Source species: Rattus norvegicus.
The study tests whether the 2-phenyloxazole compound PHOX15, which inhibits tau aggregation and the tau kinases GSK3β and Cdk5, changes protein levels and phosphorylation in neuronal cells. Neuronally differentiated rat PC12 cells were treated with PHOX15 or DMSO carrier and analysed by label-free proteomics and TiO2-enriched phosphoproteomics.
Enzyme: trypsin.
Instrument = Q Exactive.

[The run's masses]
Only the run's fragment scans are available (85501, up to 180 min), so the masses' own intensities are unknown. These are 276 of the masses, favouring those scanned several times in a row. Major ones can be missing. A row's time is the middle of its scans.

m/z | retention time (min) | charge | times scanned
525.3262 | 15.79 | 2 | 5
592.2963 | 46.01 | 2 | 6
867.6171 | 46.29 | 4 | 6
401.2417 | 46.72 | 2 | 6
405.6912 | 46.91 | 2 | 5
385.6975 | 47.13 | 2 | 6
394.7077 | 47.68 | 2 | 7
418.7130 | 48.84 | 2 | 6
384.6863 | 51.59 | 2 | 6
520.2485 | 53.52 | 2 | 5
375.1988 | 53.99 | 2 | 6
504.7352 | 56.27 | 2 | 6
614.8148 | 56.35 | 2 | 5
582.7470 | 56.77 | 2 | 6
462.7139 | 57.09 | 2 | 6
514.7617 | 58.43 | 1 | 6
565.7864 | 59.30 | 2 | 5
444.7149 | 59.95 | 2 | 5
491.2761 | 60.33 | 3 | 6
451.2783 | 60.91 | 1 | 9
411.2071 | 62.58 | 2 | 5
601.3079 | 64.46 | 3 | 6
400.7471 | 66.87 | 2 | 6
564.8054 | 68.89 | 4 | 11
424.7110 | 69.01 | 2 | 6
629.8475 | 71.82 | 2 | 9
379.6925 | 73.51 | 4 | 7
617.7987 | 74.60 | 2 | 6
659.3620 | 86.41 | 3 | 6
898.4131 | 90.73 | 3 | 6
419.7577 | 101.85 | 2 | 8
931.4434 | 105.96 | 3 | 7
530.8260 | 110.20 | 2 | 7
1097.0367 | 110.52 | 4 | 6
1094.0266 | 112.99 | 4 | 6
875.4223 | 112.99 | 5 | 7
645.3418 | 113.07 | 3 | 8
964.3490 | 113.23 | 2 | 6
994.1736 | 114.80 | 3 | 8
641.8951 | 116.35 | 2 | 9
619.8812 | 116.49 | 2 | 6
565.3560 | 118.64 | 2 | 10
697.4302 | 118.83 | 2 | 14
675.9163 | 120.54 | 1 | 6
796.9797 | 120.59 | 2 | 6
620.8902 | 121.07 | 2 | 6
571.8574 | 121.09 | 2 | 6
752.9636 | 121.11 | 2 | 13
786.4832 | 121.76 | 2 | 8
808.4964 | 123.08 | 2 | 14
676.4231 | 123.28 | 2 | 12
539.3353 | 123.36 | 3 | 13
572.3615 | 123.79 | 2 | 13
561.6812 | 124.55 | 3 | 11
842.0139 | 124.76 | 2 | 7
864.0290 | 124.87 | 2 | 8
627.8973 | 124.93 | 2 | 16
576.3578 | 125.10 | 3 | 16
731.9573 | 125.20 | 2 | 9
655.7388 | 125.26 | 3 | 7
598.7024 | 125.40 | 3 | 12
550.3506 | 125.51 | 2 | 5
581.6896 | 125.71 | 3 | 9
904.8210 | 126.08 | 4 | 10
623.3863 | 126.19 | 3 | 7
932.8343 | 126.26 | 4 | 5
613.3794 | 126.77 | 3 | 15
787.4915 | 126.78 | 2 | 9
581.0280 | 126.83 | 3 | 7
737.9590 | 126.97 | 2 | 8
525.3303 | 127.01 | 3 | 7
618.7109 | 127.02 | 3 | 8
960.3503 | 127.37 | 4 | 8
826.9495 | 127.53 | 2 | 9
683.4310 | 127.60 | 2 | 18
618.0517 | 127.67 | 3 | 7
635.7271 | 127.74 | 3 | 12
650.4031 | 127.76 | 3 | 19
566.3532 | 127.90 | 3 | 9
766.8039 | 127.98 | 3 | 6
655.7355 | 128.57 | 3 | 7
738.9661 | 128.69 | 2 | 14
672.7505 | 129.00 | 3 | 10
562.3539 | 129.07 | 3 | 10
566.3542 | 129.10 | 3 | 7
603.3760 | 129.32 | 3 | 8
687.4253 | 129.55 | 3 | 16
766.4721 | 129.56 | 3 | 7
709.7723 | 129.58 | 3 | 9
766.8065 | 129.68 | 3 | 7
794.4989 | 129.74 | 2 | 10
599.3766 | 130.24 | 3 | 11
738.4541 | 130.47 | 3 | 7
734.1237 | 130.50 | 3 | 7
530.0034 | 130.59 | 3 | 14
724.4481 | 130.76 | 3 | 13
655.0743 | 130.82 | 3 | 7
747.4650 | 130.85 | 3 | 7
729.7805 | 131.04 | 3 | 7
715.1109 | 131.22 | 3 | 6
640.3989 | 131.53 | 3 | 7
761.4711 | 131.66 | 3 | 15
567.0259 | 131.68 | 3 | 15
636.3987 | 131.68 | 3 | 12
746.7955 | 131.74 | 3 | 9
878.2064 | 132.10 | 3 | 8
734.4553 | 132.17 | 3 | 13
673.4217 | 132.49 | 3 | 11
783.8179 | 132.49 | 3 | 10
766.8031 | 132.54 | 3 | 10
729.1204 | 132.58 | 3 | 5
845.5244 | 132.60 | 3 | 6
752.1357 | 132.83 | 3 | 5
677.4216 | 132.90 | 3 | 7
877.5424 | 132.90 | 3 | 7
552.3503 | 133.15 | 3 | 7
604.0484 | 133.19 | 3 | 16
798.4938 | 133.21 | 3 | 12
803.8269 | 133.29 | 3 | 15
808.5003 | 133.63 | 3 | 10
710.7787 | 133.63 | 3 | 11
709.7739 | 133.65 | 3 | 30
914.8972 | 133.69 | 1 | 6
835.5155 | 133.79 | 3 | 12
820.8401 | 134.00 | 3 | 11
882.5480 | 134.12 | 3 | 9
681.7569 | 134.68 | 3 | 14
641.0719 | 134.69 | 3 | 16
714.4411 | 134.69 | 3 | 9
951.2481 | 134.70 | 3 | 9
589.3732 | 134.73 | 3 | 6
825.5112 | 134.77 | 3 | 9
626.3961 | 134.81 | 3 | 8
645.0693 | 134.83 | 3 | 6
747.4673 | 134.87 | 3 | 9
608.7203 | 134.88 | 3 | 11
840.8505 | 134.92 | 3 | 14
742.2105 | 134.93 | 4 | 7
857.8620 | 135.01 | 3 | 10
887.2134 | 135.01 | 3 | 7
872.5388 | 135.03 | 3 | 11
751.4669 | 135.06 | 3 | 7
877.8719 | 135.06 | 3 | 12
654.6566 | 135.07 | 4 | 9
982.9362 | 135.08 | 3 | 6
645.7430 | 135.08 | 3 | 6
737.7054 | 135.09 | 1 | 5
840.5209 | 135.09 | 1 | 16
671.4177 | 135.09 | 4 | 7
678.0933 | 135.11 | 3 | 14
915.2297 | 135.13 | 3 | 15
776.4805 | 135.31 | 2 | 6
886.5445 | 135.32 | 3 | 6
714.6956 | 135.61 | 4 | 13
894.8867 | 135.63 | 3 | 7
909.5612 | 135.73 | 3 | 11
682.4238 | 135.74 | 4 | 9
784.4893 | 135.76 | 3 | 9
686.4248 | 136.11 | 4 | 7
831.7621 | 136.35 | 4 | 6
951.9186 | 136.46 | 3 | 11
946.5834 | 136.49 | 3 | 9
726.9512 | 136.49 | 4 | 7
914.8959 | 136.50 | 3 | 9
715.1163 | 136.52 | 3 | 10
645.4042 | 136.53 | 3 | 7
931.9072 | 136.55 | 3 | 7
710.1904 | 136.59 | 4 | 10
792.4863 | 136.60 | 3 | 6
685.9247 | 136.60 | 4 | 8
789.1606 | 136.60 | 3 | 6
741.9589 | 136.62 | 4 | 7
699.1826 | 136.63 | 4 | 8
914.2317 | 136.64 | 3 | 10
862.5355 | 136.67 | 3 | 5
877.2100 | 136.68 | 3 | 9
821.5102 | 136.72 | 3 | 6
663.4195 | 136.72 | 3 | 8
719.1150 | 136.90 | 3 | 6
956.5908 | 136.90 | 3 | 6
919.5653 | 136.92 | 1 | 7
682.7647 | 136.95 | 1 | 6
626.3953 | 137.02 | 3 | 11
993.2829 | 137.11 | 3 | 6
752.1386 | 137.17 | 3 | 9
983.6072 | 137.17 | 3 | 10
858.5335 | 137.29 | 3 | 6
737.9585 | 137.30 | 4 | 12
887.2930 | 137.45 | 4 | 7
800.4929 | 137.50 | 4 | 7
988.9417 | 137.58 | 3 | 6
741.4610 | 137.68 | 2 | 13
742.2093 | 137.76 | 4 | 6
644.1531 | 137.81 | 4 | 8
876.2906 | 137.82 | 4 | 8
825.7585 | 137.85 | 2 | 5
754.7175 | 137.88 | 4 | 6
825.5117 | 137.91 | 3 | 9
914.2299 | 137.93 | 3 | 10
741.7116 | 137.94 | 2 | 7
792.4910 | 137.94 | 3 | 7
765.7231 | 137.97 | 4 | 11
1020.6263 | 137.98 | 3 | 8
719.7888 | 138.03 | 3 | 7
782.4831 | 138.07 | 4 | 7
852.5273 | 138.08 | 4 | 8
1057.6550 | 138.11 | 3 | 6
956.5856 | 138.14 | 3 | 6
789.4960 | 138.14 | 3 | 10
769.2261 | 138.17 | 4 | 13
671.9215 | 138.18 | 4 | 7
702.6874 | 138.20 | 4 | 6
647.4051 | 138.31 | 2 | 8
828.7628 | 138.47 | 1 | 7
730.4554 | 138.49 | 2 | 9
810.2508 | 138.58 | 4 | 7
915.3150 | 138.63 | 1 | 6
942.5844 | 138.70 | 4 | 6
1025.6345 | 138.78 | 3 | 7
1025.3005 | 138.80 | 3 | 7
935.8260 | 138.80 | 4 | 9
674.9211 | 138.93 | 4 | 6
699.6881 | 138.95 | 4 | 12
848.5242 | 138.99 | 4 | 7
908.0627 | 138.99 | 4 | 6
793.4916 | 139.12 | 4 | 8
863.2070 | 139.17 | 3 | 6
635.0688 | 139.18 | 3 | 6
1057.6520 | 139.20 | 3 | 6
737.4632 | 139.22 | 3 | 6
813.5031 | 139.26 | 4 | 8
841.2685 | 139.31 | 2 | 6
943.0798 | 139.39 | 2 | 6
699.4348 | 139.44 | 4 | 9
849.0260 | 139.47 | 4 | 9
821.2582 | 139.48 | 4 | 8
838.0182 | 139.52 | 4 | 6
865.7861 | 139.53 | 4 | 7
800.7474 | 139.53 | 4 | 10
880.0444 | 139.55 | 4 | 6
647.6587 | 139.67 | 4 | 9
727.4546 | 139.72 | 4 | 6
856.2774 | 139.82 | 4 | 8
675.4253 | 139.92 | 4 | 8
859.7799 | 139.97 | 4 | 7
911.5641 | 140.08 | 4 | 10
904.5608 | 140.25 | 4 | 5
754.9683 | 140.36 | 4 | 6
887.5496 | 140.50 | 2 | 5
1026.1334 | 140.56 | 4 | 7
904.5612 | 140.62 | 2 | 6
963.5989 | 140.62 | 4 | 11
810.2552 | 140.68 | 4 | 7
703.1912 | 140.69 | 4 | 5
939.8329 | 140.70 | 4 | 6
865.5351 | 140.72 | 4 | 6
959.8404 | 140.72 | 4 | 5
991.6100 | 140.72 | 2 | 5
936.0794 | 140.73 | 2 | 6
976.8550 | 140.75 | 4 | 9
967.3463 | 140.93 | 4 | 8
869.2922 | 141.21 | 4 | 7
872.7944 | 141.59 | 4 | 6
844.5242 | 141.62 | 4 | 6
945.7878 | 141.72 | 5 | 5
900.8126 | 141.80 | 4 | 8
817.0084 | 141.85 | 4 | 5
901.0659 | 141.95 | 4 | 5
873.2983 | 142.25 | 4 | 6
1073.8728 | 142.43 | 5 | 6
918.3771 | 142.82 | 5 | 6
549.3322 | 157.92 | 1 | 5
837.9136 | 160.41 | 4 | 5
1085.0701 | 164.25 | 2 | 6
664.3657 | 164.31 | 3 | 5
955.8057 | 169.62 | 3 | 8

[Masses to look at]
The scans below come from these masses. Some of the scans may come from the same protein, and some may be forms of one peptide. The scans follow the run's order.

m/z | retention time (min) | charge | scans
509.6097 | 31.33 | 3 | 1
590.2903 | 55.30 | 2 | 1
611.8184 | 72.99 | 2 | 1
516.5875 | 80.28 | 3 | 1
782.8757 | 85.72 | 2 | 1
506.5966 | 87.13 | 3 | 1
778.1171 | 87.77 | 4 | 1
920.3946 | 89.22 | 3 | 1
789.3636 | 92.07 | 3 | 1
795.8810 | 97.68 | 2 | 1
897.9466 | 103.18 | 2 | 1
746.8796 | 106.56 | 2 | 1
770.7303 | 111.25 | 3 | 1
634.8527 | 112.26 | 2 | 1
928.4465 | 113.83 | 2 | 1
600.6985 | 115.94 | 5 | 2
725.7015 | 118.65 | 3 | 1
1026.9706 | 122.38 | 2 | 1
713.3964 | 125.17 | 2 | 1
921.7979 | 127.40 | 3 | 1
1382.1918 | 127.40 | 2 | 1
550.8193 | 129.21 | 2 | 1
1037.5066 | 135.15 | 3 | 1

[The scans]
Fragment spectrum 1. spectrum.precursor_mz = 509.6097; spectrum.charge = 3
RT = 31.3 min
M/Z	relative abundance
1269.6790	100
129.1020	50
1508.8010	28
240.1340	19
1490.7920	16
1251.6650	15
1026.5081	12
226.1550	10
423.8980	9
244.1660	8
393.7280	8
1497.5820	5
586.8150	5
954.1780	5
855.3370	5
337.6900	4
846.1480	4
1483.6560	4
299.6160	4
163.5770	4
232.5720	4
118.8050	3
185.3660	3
Marked peaks:
244.17 → y2 +PK
393.73 → y6++
586.82 → y9++ +KEE
1269.68 → y10 +P
423.90 → y10+++
1026.51 → b8
129.10 → y1-H2O
226.16 → y2-H2O
1251.67 → y10-H2O
240.13 → b2-H2O
Best match: EKPKEEEREKPK
Conf.: 90%

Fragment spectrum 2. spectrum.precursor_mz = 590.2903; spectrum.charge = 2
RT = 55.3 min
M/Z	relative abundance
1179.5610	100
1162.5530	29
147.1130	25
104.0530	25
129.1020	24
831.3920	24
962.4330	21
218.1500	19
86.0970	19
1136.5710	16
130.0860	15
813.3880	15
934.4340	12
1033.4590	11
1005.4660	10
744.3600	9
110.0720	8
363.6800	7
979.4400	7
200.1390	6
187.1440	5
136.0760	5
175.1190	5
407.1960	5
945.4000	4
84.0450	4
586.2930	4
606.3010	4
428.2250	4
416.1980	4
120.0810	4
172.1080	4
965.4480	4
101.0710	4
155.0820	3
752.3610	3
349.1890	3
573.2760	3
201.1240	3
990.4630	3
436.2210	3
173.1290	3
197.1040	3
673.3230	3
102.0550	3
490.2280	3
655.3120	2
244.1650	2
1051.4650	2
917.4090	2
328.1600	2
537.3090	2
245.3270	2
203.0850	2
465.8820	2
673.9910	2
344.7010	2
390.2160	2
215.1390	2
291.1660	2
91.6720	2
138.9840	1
Marked peaks:
147.11 → y1 +K
218.15 → y2 +A
349.19 → y3 +M
436.22 → y4 +S
752.36 → y8
428.23 → b3 +(carb)-RLD
586.29 → b5 +SA
673.32 → b6 +S
744.36 → b7 +A
831.39 → b8 +S
416.20 → b8++
962.43 → b9 +M
1033.46 → b10 +A
129.10 → y1-H2O
130.09 → y1-NH3
200.14 → y2-H2O
201.12 → y2-NH3
490.23 → y5-NH3
655.31 → b6-H2O
328.16 → b6-H2O++
363.68 → b7-H2O++
813.39 → b8-H2O
407.20 → b8-H2O++
945.40 → b9-NH3
934.43 → a9
203.09 → MA internal
86.10 → imm(L/I)
104.05 → imm(M)
Best match: (carb)-RLDSASASMAK
Conf.: 75%

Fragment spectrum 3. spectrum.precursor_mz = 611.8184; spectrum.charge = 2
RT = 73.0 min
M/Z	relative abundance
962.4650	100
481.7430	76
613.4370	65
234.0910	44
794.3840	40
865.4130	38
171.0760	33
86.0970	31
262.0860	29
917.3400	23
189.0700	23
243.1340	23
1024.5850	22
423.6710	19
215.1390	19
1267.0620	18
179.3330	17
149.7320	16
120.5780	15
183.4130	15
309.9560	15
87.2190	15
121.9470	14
Marked peaks:
794.38 → b6
865.41 → b7 +A
962.47 → b8 +P
86.10 → imm(L/I)
Best match: WLPYYAAPNK
Conf.: 70%

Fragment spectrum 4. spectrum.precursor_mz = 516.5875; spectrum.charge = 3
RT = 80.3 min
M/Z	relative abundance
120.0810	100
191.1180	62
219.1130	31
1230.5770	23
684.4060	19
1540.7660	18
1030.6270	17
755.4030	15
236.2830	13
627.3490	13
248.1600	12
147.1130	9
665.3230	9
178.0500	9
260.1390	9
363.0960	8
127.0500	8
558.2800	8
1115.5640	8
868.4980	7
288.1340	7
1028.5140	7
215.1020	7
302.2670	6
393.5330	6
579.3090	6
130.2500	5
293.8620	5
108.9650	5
Marked peaks:
147.11 → y1 +K
248.16 → y2 +T
627.35 → y5 +LHE
755.40 → y6 +Q
868.50 → y7 +L
1028.51 → y8 +C(cam)
1115.56 → y9 +S
558.28 → y9++
1230.58 → y10 +D
665.32 → y11++ +V
219.11 → b2 +AF
191.12 → a2
215.10 → VD internal
363.10 → DSC(cam) internal
120.08 → imm(F)
Best match: AFVDSC(cam)LQLHETK
Conf.: 99%

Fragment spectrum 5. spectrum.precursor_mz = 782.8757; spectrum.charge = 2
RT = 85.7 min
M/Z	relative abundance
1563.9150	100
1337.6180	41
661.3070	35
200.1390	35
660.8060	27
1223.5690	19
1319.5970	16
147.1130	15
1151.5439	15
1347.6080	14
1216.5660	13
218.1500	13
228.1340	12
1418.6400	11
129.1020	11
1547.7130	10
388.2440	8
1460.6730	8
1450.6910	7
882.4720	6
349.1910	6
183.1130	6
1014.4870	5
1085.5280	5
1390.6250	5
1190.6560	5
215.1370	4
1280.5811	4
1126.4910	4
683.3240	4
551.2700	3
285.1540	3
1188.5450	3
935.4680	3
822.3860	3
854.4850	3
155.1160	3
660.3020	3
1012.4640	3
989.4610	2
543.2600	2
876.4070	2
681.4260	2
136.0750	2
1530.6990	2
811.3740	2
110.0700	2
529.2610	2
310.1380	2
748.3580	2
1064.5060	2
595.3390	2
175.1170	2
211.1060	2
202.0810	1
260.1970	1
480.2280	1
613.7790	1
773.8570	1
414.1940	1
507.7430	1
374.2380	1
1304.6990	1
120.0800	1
Marked peaks:
147.11 → y1 +K
218.15 → y2 +A
349.19 → y3 +M
480.23 → y4 +M
551.27 → y5 +A
822.39 → y7 +RD
935.47 → y8 +I
1064.51 → y9 +E
1151.54 → y10 +S
1280.58 → y11 +E
1337.62 → y12 +G
1450.69 → y13 +L
228.13 → b2 +NL
285.15 → b3 +G
414.19 → b4 +E
1014.49 → b9
507.74 → b9++
1085.53 → b10 +A
543.26 → b10++
1216.57 → b11 +M
1347.61 → b12 +M
1418.64 → b13 +A
129.10 → y1-H2O
1319.60 → y12-H2O
660.30 → y12-H2O++
660.81 → y12-NH3++
211.11 → b2-NH3
200.14 → a2
773.86 → precursor-H2O++
661.31 → y12-NH3++ isotope
Best match: NLGESEIRDAMMAK
Conf.: 99%

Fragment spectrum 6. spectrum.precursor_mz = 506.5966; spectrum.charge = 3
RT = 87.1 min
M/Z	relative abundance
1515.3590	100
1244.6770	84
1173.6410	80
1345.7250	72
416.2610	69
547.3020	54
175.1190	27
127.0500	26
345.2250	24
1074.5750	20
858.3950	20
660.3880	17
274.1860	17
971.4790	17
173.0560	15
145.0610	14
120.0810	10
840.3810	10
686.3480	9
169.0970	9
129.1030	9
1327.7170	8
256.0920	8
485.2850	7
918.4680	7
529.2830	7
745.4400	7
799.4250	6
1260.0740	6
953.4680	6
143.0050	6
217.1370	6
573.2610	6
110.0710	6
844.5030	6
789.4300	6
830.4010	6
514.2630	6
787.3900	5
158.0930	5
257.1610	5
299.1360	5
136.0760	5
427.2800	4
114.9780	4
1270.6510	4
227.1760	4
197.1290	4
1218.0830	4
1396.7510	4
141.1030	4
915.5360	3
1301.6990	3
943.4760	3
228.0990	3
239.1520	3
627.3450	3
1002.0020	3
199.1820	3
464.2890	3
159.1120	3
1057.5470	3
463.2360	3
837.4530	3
Marked peaks:
175.12 → y1 +R
274.19 → y2 +V
345.23 → y3 +A
416.26 → y4 +A
547.30 → y5 +M
660.39 → y6 +L
789.43 → y7 +E
918.47 → y8 +E
1074.58 → y9 +R
1173.64 → y10 +V
1244.68 → y11 +A
1345.73 → y12 +T
173.06 → b2 +GD
858.40 → b8
971.48 → b9 +L
158.09 → y1-NH3
257.16 → y2-NH3
1057.55 → y9-NH3
1327.72 → y12-H2O
256.09 → b3-H2O
840.38 → b8-H2O
953.47 → b9-H2O
145.06 → a2
830.40 → a8
514.26 → VREE internal
Best match: GDTAVREELMAAVR
Conf.: 99%

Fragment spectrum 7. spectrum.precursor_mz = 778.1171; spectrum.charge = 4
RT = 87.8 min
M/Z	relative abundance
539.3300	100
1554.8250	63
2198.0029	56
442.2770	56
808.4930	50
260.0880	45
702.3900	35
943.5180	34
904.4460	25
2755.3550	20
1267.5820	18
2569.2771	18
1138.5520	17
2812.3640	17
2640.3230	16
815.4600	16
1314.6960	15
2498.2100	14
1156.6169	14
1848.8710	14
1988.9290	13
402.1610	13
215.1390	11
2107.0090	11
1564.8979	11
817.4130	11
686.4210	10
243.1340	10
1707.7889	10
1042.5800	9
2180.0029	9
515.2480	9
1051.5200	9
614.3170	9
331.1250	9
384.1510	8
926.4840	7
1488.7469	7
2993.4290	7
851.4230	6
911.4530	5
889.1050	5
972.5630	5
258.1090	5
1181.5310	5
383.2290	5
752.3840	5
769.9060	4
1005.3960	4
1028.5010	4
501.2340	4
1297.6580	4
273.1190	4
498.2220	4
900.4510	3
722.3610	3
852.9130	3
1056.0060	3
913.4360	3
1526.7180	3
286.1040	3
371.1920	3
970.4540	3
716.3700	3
Marked peaks: no ion series assigned
Best match: not identified

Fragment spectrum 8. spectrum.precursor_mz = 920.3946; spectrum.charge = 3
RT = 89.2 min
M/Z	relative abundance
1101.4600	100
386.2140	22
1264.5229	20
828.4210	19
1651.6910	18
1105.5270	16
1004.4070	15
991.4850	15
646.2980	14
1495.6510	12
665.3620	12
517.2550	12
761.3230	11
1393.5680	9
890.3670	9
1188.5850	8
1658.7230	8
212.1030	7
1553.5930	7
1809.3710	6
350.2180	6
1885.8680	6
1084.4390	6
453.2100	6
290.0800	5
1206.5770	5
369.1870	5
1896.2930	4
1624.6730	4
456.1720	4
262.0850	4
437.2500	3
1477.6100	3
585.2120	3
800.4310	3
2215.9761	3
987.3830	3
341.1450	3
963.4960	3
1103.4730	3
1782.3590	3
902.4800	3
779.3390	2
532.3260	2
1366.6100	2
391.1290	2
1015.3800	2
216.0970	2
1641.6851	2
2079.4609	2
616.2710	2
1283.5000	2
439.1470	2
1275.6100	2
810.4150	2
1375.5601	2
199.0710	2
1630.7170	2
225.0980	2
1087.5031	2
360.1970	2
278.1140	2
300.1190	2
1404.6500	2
Marked peaks:
386.21 → y3 +PNR
517.26 → y4 +M
646.30 → y5 +E
761.32 → y6 +D
890.37 → y7 +E
1004.41 → y8 +N
1101.46 → y9 +P
1264.52 → y10 +Y
1393.57 → y11 +E
1553.59 → y12 +C(cam)
350.22 → b3 +IVH
437.25 → b4 +S
665.36 → b6 +LD
828.42 → b7 +Y
991.49 → b8 +Y
1105.53 → b9 +N
1206.58 → b10 +T
1366.61 → b11 +C(cam)
1495.65 → b12 +E
1658.72 → b13 +Y
369.19 → y3-NH3
987.38 → y8-NH3
1084.44 → y9-NH3
1375.56 → y11-H2O
532.33 → b5-H2O
810.42 → b7-H2O
1641.69 → b13-NH3
800.43 → a7
963.50 → a8
1630.72 → a13
212.10 → PN internal
216.10 → NT internal
225.10 → HS internal
262.09 → TC(cam) internal
278.11 → YN internal
290.08 → C(cam)E internal
341.15 → PNE internal
391.13 → TC(cam)E internal
453.21 → HSLD internal
456.17 → PNED internal
585.21 → PNEDE internal
Best match: IVHSLDYYNTC(cam)EYPNEDEMPNR
Conf.: 99%

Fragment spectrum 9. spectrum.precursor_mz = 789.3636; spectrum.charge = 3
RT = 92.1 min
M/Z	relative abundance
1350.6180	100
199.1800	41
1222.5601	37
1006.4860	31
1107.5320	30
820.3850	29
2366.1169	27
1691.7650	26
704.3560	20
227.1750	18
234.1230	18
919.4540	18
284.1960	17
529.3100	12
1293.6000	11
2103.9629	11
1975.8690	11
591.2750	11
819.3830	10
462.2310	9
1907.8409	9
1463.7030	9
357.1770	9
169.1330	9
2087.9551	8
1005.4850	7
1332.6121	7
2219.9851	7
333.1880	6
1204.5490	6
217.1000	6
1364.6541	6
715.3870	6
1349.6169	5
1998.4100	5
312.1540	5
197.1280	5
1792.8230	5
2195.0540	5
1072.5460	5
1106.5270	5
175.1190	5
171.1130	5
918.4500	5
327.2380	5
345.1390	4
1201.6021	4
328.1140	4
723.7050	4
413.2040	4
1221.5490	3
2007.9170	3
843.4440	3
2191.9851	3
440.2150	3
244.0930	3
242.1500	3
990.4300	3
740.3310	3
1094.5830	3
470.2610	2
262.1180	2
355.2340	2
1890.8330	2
Marked peaks:
529.31 → y4
715.39 → y5 +W
843.44 → y6 +Q
1072.55 → y8 +TQ
1201.60 → y9 +E
1364.65 → y10 +Y
1691.77 → y13 +PDD
1792.82 → y14 +T
1907.84 → y15 +D
2103.96 → y17 +PV
262.12 → b2 +NF
1890.83 → y15-NH3
234.12 → a2
Best match: NFPVDTPDDYETQQWPERK via the M+1 peak
Conf.: 90%
Another precursor seems to contribute: ILGADTSVDLEETGR (2+), giving y1 175.12, b2 227.18, b3 284.20, y3 333.19, b4 355.23, y4 462.23, b5 470.26, y5 591.28, y6 704.36, y7 819.38, y8 918.45, y9 1005.49, y10 1106.53, y13 1349.62

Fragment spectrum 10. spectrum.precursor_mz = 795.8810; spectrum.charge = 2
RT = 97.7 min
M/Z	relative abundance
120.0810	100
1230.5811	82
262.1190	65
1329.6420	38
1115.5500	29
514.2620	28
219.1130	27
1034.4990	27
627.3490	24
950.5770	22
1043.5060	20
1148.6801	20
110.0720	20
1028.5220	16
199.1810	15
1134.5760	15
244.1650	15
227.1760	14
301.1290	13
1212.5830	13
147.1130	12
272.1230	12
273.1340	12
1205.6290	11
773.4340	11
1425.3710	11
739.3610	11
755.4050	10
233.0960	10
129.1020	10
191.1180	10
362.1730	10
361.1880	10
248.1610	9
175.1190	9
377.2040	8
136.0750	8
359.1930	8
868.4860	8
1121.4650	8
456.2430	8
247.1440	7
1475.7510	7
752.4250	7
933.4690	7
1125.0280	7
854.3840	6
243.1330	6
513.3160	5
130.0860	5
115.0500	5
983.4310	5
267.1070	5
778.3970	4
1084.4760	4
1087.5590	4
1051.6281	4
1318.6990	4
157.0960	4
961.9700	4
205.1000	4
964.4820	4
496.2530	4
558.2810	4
Against scan 4, this peptide measures about 43.01 Da heavier. Recurring here: that scan's y2, y5, y6, y7, y8, y9, y9++ and y10. Moved by the same mass: scan 4's b2 to 262.12.
Marked peaks:
147.11 → y1 +K
248.16 → y2 +T
377.20 → y3 +E
514.26 → y4 +H
627.35 → y5 +L
755.41 → y6 +Q
868.49 → y7 +L
1028.52 → y8 +C(cam)
1115.55 → y9 +S
558.28 → y9++
1230.58 → y10 +D
1329.64 → y11 +V
115.05 → b1 +(carb)-A
262.12 → b2 +F
361.19 → b3 +V
129.10 → y1-H2O
130.09 → y1-NH3
359.19 → y3-H2O
496.25 → y4-H2O
247.14 → FV internal
267.11 → HE internal
362.17 → FVD internal
110.07 → imm(H)
120.08 → imm(F)
Best match: (carb)-AFVDSC(cam)LQLHETK
Conf.: 80%

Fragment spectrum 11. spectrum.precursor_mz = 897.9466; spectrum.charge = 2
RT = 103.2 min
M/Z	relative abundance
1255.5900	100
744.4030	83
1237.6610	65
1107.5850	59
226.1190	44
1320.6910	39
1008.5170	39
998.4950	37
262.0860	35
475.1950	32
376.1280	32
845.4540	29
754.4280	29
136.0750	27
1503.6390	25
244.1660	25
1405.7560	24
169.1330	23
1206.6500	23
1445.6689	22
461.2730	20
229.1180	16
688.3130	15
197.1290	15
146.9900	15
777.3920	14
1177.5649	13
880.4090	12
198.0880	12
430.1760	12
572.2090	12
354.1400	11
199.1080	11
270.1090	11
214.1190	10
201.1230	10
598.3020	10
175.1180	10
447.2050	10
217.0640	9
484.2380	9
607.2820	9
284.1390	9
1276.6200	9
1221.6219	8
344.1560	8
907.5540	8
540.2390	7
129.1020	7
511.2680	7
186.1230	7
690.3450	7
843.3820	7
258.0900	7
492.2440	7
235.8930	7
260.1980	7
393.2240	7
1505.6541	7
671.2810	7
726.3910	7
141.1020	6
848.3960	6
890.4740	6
Marked peaks:
260.20 → y2 +LK
461.27 → y4 +SN
744.40 → y6 +PW
845.45 → y7 +T
1008.52 → y8 +Y
1107.59 → y9 +V
1206.65 → y10 +V
1320.69 → y11 +N
262.09 → b2 +M(ox)N
376.13 → b3 +N
475.20 → b4 +V
688.31 → b6 +NV
129.10 → y1-H2O
726.39 → y6-H2O
198.09 → b2-CH4SO
572.21 → b5-NH3
671.28 → b6-NH3
447.21 → a4
598.30 → PWSNL internal
136.08 → imm(Y)
Best match: M(ox)NNVNVVYTPWSNLK
Conf.: 99%

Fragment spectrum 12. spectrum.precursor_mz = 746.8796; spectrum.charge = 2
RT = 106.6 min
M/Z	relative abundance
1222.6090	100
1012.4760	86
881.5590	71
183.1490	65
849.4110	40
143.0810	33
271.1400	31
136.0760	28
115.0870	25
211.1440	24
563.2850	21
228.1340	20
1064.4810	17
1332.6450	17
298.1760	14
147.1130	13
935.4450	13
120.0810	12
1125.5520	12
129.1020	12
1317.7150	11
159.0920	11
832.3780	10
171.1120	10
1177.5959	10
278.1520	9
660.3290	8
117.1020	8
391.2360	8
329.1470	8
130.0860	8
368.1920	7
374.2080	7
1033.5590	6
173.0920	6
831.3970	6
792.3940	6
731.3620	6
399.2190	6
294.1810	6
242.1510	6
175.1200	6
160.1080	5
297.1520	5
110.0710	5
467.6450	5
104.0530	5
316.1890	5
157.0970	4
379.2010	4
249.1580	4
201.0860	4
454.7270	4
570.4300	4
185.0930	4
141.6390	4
Marked peaks:
147.11 → y1 +K
278.15 → y2 +M
391.24 → y3 +I
792.39 → y7
849.41 → y8 +G
1012.48 → y9 +Y
1125.55 → y10 +I
563.29 → y10++
1222.61 → y11 +P
143.08 → b1 +(carb)-V
271.14 → b2 +Q
368.19 → b3 +P
129.10 → y1-H2O
130.09 → y1-NH3
374.21 → y3-NH3
831.40 → y8-H2O
832.38 → y8-NH3
1332.65 → y12-H2O
115.09 → a1
183.15 → PI-CO internal
211.14 → PI internal
104.05 → imm(M)
136.08 → imm(Y)
Best match: (carb)-VQPIYGGTNEIMK
Conf.: 90%

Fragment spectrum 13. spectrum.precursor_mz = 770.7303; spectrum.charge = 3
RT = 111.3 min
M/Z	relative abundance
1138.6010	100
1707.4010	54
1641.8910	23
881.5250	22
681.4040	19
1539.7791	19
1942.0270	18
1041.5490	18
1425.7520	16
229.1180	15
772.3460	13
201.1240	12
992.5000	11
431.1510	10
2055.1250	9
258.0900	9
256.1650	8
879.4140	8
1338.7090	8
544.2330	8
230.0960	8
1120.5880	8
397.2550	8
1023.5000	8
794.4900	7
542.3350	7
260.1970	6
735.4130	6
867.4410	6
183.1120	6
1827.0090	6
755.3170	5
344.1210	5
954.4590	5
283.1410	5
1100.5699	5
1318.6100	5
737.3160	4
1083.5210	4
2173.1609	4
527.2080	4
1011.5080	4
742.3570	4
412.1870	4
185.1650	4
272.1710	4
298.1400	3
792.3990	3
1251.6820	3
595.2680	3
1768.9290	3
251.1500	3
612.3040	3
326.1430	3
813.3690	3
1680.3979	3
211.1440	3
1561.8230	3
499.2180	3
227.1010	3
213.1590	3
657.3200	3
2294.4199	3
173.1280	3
Marked peaks:
260.20 → y2 +LK
397.26 → y3 +H
681.40 → y6 +GNL
794.49 → y7 +L
881.53 → y8 +S
1041.55 → y9 +C(cam)
1138.60 → y10 +P
1251.68 → y11 +L
1338.71 → y12 +S
1425.75 → y13 +S
229.12 → b2 +LD
657.32 → b6
772.35 → b7 +D
1120.59 → y10-H2O
755.32 → b7-NH3
954.46 → b9-H2O
201.12 → a2
211.14 → LP internal
230.10 → PC(cam)-CO internal
251.15 → LH internal
258.09 → PC(cam) internal
344.12 → NND internal
431.15 → SNND internal
Best match: LDLSNNDISSLPC(cam)SLGNLHLK
Conf.: 99%

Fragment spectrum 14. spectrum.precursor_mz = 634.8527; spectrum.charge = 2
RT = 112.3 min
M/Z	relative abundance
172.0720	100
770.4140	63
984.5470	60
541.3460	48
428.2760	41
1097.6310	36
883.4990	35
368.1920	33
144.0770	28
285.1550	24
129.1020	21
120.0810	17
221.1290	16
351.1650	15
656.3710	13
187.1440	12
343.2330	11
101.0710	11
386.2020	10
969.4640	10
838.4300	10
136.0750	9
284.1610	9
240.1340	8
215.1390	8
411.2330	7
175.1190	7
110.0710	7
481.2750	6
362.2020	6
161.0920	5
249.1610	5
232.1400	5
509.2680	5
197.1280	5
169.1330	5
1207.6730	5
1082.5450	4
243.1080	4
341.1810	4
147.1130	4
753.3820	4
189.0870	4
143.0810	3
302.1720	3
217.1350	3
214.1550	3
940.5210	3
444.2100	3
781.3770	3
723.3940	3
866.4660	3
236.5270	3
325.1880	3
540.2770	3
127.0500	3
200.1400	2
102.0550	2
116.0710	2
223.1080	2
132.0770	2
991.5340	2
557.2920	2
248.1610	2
Marked peaks: no ion series assigned
Best match: none found

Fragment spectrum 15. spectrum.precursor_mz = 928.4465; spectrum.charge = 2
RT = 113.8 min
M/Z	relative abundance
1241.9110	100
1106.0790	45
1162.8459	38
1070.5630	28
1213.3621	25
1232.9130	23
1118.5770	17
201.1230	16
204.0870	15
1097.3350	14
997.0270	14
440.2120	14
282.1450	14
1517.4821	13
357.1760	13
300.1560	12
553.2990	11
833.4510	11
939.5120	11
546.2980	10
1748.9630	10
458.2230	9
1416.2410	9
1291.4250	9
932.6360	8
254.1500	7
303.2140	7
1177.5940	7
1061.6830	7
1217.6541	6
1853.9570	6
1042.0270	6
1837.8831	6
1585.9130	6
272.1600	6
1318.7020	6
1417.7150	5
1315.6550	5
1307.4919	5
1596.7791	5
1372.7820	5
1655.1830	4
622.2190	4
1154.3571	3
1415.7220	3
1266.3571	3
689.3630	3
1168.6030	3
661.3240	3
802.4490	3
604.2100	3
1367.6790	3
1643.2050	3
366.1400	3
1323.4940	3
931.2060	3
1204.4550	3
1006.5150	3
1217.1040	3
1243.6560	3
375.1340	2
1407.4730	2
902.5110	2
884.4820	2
Marked peaks:
833.45 → y7
1118.58 → y10 +GEV
1217.65 → y11 +V
1318.70 → y12 +T
1596.78 → y14 +DY
375.13 → b3 +QMD
622.22 → b5-NH3
Best match: QMDYTVGEVPISFVDR
Conf.: 90%

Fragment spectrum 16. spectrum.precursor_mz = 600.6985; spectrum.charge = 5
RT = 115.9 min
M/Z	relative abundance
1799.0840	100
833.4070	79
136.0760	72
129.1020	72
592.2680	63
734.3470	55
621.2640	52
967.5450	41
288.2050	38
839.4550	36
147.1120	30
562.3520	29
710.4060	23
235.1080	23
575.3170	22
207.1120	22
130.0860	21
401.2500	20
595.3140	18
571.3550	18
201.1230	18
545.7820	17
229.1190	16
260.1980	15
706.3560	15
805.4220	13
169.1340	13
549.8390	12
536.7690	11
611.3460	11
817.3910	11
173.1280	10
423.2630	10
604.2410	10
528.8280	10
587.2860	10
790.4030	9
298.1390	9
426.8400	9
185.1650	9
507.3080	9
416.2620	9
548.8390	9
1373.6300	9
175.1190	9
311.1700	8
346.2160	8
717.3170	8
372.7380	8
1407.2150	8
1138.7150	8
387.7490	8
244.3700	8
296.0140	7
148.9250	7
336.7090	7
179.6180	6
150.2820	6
Marked peaks: no ion series assigned
Best match: unknown

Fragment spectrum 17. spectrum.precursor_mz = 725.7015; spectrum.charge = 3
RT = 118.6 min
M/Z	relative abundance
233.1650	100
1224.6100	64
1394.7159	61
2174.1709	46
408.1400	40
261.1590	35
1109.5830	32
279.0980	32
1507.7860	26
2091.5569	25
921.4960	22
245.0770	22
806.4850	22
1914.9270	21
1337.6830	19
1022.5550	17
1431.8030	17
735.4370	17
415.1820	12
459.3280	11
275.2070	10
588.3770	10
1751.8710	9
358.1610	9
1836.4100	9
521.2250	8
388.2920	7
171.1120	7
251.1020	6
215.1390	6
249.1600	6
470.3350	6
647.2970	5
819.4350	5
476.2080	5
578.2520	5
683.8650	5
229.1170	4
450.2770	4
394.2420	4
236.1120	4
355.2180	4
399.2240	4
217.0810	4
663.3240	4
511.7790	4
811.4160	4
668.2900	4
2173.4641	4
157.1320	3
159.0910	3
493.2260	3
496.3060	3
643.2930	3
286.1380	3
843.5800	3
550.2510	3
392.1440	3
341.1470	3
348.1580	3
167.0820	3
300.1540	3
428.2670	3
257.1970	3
Marked peaks:
275.21 → y2 +KK
388.29 → y3 +L
459.33 → y4 +A
588.38 → y5 +E
735.44 → y6 +F
806.49 → y7 +A
921.50 → y8 +D
1022.56 → y9 +T
511.78 → y9++
1109.58 → y10 +S
1224.61 → y11 +D
1337.68 → y12 +L
1394.72 → y13 +G
1507.79 → y14 +L
1751.87 → y16 +DE
1914.93 → y17 +Y
261.16 → b2 +FL
668.29 → b5 +YDE
257.20 → y2-H2O
233.17 → a2
171.11 → LG internal
217.08 → TD internal
229.12 → LD internal
245.08 → DE internal
251.10 → YD-CO internal
279.10 → YD internal
286.14 → GLD internal
300.15 → ELG internal
358.16 → DEL internal
399.22 → LGLD internal
408.14 → YDE internal
415.18 → DELG internal
521.23 → LYDE internal
Best match: FLYDELGLDSTDAFEALKK
Conf.: 99%

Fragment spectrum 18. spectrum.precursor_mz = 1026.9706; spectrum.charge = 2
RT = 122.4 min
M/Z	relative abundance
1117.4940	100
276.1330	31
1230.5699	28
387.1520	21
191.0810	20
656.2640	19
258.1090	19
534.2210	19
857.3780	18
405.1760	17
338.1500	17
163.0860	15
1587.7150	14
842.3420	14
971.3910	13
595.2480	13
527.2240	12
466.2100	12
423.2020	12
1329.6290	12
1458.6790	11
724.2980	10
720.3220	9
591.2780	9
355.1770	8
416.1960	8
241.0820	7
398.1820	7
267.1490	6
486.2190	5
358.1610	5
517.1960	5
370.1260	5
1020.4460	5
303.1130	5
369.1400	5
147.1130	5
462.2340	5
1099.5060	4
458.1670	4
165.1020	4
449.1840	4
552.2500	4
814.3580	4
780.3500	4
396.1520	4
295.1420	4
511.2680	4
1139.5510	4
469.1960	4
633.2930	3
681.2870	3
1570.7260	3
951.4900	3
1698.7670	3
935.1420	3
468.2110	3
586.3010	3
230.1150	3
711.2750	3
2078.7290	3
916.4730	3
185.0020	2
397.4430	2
Marked peaks:
147.11 → y1 +K
462.23 → y3 +WE
591.28 → y4 +E
720.32 → y5 +E
857.38 → y6 +H
1020.45 → y7 +Y
1117.49 → y8 +P
1230.57 → y9 +I
1329.63 → y10 +V
1458.68 → y11 +E
1587.72 → y12 +E
191.08 → b1 +(carb)-F
338.15 → b2 +F
466.21 → b3 +Q
595.25 → b4 +E
724.30 → b5 +E
1099.51 → y8-H2O
1570.73 → y12-NH3
1698.77 → y13-NH3
449.18 → b3-NH3
163.09 → a1
230.12 → QE-CO internal
258.11 → QE internal
276.13 → FQ internal
358.16 → EEV internal
369.14 → QEE-H2O internal
387.15 → QEE internal
396.15 → HEE internal
398.18 → PYH internal
405.18 → FQE internal
486.22 → QEEV internal
511.27 → IPYH internal
527.22 → PYHE internal
534.22 → FQEE internal
656.26 → PYHEE internal
842.34 → PYHEEW internal
Best match: (carb)-FFQEEVIPYHEEWEK
Conf.: 90%

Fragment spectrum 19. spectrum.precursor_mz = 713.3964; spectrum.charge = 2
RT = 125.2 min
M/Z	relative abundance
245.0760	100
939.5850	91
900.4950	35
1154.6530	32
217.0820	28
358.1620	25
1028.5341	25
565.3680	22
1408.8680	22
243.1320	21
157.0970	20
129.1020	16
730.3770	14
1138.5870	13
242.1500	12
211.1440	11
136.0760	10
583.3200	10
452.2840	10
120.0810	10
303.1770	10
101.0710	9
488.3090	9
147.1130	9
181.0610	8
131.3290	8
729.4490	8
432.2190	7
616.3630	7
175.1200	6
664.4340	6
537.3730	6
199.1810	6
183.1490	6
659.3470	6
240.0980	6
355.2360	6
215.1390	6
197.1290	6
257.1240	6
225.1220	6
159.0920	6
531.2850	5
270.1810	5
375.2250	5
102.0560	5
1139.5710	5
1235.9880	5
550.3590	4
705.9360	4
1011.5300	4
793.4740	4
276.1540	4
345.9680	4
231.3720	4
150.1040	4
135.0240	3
Marked peaks:
147.11 → y1 +K
276.15 → y2 +E
375.23 → y3 +V
488.31 → y4 +L
616.36 → y5 +Q
729.45 → y6 +I
939.59 → y8 +PL
245.08 → b2 +DE
358.16 → b3 +L
129.10 → y1-H2O
217.08 → a2
355.24 → LIQ internal
452.28 → PLIQ internal
565.37 → PLIQL internal
664.43 → PLIQLV internal
101.07 → imm(Q)
102.06 → imm(E)
Best match: DELEPLIQLVEK
Conf.: 99%

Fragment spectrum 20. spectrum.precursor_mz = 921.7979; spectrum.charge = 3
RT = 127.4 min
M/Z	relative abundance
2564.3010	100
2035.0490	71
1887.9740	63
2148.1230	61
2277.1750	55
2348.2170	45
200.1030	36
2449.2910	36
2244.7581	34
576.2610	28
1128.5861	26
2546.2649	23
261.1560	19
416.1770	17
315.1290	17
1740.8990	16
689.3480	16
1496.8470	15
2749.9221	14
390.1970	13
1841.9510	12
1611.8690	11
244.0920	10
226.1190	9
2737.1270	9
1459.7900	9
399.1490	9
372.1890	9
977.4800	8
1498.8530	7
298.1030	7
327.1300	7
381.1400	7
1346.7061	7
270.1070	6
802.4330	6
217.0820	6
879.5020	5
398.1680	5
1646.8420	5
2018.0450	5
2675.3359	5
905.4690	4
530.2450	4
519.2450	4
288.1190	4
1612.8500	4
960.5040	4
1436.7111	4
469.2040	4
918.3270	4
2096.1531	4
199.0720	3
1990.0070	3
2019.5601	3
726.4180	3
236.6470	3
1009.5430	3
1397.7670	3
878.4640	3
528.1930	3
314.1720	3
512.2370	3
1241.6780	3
Marked peaks:
261.16 → y2 +NK
390.20 → y3 +E
519.25 → y4 +E
576.26 → y5 +G
689.35 → y6 +L
802.43 → y7 +L
960.50 → y9 +SA
1128.59 → y11 +PA
1241.68 → y12 +L
1397.77 → y13 +R
1496.85 → y14 +V
1611.87 → y15 +D
1740.90 → y16 +E
1887.97 → y17 +F
2035.05 → y18 +F
2148.12 → y19 +L
2277.18 → y20 +E
2348.22 → y21 +A
2449.29 → y22 +T
2564.30 → y23 +D
200.10 → b2 +AQ
315.13 → b3 +D
416.18 → b4 +T
372.19 → y3-H2O
2018.05 → y18-NH3
2546.26 → y23-H2O
2675.34 → y24-NH3
298.10 → b3-NH3
398.17 → b4-H2O
399.15 → b4-NH3
469.20 → b5-H2O
199.07 → DT-H2O internal
217.08 → DT internal
244.09 → QD internal
270.11 → DTA-H2O internal
288.12 → DTA internal
314.17 → AEL internal
Best match: AQDTAELFFEDVRLPASALLGEENK
Conf.: 99%

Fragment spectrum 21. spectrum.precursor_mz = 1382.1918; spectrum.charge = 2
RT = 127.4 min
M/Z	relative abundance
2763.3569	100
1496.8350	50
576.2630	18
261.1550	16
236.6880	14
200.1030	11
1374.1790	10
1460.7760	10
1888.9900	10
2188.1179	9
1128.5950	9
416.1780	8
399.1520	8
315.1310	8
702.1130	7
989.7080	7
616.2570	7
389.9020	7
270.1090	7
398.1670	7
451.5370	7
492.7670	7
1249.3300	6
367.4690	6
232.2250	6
Same neutral mass as scan 20, at another charge and at about the same time. Shared peaks include that scan's b2, b3, b4, y2, y5, y11 and y14.
Marked peaks:
261.16 → y2 +NK
576.26 → y5 +GEE
1128.60 → y11
1496.84 → y14 +VRL
200.10 → b2 +AQ
315.13 → b3 +D
416.18 → b4 +T
616.26 → b6 +AE
2188.12 → b20
398.17 → b4-H2O
399.15 → b4-NH3
Best match: AQDTAELFFEDVRLPASALLGEENK
Conf.: 90%

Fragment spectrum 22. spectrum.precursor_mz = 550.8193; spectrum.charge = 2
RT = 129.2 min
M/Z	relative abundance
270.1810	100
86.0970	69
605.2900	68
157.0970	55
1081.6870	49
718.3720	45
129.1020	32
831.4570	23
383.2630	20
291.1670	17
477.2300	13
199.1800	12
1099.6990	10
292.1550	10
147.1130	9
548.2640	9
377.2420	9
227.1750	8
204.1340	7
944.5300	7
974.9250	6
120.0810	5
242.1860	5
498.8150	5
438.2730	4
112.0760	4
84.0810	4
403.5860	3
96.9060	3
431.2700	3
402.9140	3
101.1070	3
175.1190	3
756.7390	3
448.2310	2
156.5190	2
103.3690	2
Marked peaks: no ion series assigned
Best match: no confident match

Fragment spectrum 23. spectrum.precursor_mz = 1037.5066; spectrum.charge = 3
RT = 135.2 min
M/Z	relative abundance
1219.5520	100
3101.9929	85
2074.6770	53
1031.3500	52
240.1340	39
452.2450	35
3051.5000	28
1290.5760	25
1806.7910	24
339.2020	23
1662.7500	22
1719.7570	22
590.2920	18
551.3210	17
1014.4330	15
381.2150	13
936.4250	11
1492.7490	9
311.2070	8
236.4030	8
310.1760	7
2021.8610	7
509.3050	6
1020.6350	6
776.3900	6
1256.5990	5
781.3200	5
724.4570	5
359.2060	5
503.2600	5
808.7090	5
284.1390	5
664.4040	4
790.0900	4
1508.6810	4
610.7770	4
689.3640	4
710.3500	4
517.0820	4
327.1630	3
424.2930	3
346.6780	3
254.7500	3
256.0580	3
Marked peaks:
359.21 → y3 +PSR
503.26 → y5 +SG
590.29 → y6 +S
689.36 → y7 +V
776.39 → y8 +S
936.43 → y9 +C(cam)
1219.55 → y11 +PW
1290.58 → y12 +A
1508.68 → y14 +SM
1662.75 → y16 +PG
1719.76 → y17 +G
1806.79 → y18 +S
2021.86 → y20 +SQ
310.18 → b3 +(ac)-AVP
381.22 → b4 +A
452.25 → b5 +A
551.32 → b6 +V
664.40 → b7 +L
240.13 → PAA internal
284.14 → PW internal
339.20 → VPAA internal
Best match: (ac)-AVPAAVLGPSALSQSGPGSMAPWC(cam)SVSSGPSR
Conf.: 99%

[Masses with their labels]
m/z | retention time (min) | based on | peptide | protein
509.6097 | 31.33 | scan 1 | EKPKEEEREKPK | Srrt
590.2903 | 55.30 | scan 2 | (carb)-RLDSASASMAK (uncertain) | Acadl, if the peptide is right
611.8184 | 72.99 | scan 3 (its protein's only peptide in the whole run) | WLPYYAAPNK (uncertain) | Papln, if the peptide is right (rests on one peptide)
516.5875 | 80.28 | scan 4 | AFVDSC(cam)LQLHETK | Acadl
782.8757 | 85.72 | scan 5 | NLGESEIRDAMMAK | Psmd6
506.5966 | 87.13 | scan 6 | GDTAVREELMAAVR | Psmd6
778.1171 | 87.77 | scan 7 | unknown | -
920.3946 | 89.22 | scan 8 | IVHSLDYYNTC(cam)EYPNEDEMPNR | Srrt
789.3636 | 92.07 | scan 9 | NFPVDTPDDYETQQWPERK via the M+1 peak | Scg2
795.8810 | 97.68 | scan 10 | (carb)-AFVDSC(cam)LQLHETK (uncertain) | Acadl, if the peptide is right
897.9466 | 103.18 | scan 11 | M(ox)NNVNVVYTPWSNLK | Ccdc25
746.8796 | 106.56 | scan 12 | (carb)-VQPIYGGTNEIMK | Acadl
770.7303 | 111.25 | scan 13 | LDLSNNDISSLPC(cam)SLGNLHLK | Lrrc40
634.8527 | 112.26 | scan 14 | unknown | -
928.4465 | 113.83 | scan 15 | QMDYTVGEVPISFVDR | Dpm1
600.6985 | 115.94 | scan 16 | unknown | -
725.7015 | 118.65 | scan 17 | FLYDELGLDSTDAFEALKK | Prepl
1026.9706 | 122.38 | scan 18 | (carb)-FFQEEVIPYHEEWEK | Acadl
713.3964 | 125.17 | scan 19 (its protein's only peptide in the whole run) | DELEPLIQLVEK | Utp3 (rests on one peptide)
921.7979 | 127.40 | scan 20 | AQDTAELFFEDVRLPASALLGEENK | Acadl
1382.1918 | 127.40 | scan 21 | AQDTAELFFEDVRLPASALLGEENK | Acadl
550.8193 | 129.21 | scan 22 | unknown | -
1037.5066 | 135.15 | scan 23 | (ac)-AVPAAVLGPSALSQSGPGSMAPWC(cam)SVSSGPSR | Thoc3

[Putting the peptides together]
- Scans 1 and 8: 2 peptides of Arsenite-resistance protein 2 (Srrt, A0A8I6AM26). These scans cover residues 393-404 and 617-638 of its 874 residues.
- Scans 4, 12, 18, 20 and 21: 4 peptides of Long-chain specific acyl-CoA dehydrogenase, mitochondrial (Acadl, P15650). These scans cover residues 67-81, 255-279, 346-358 and 407-419 of its 430 residues. Scans 2 and 10 may belong here too.
- Scans 5 and 6: 2 peptides of 26S proteasome non-ATPase regulatory subunit 6 (Psmd6, Q6PCT9). These scans cover residues 33-46 and 94-107 of its 389 residues.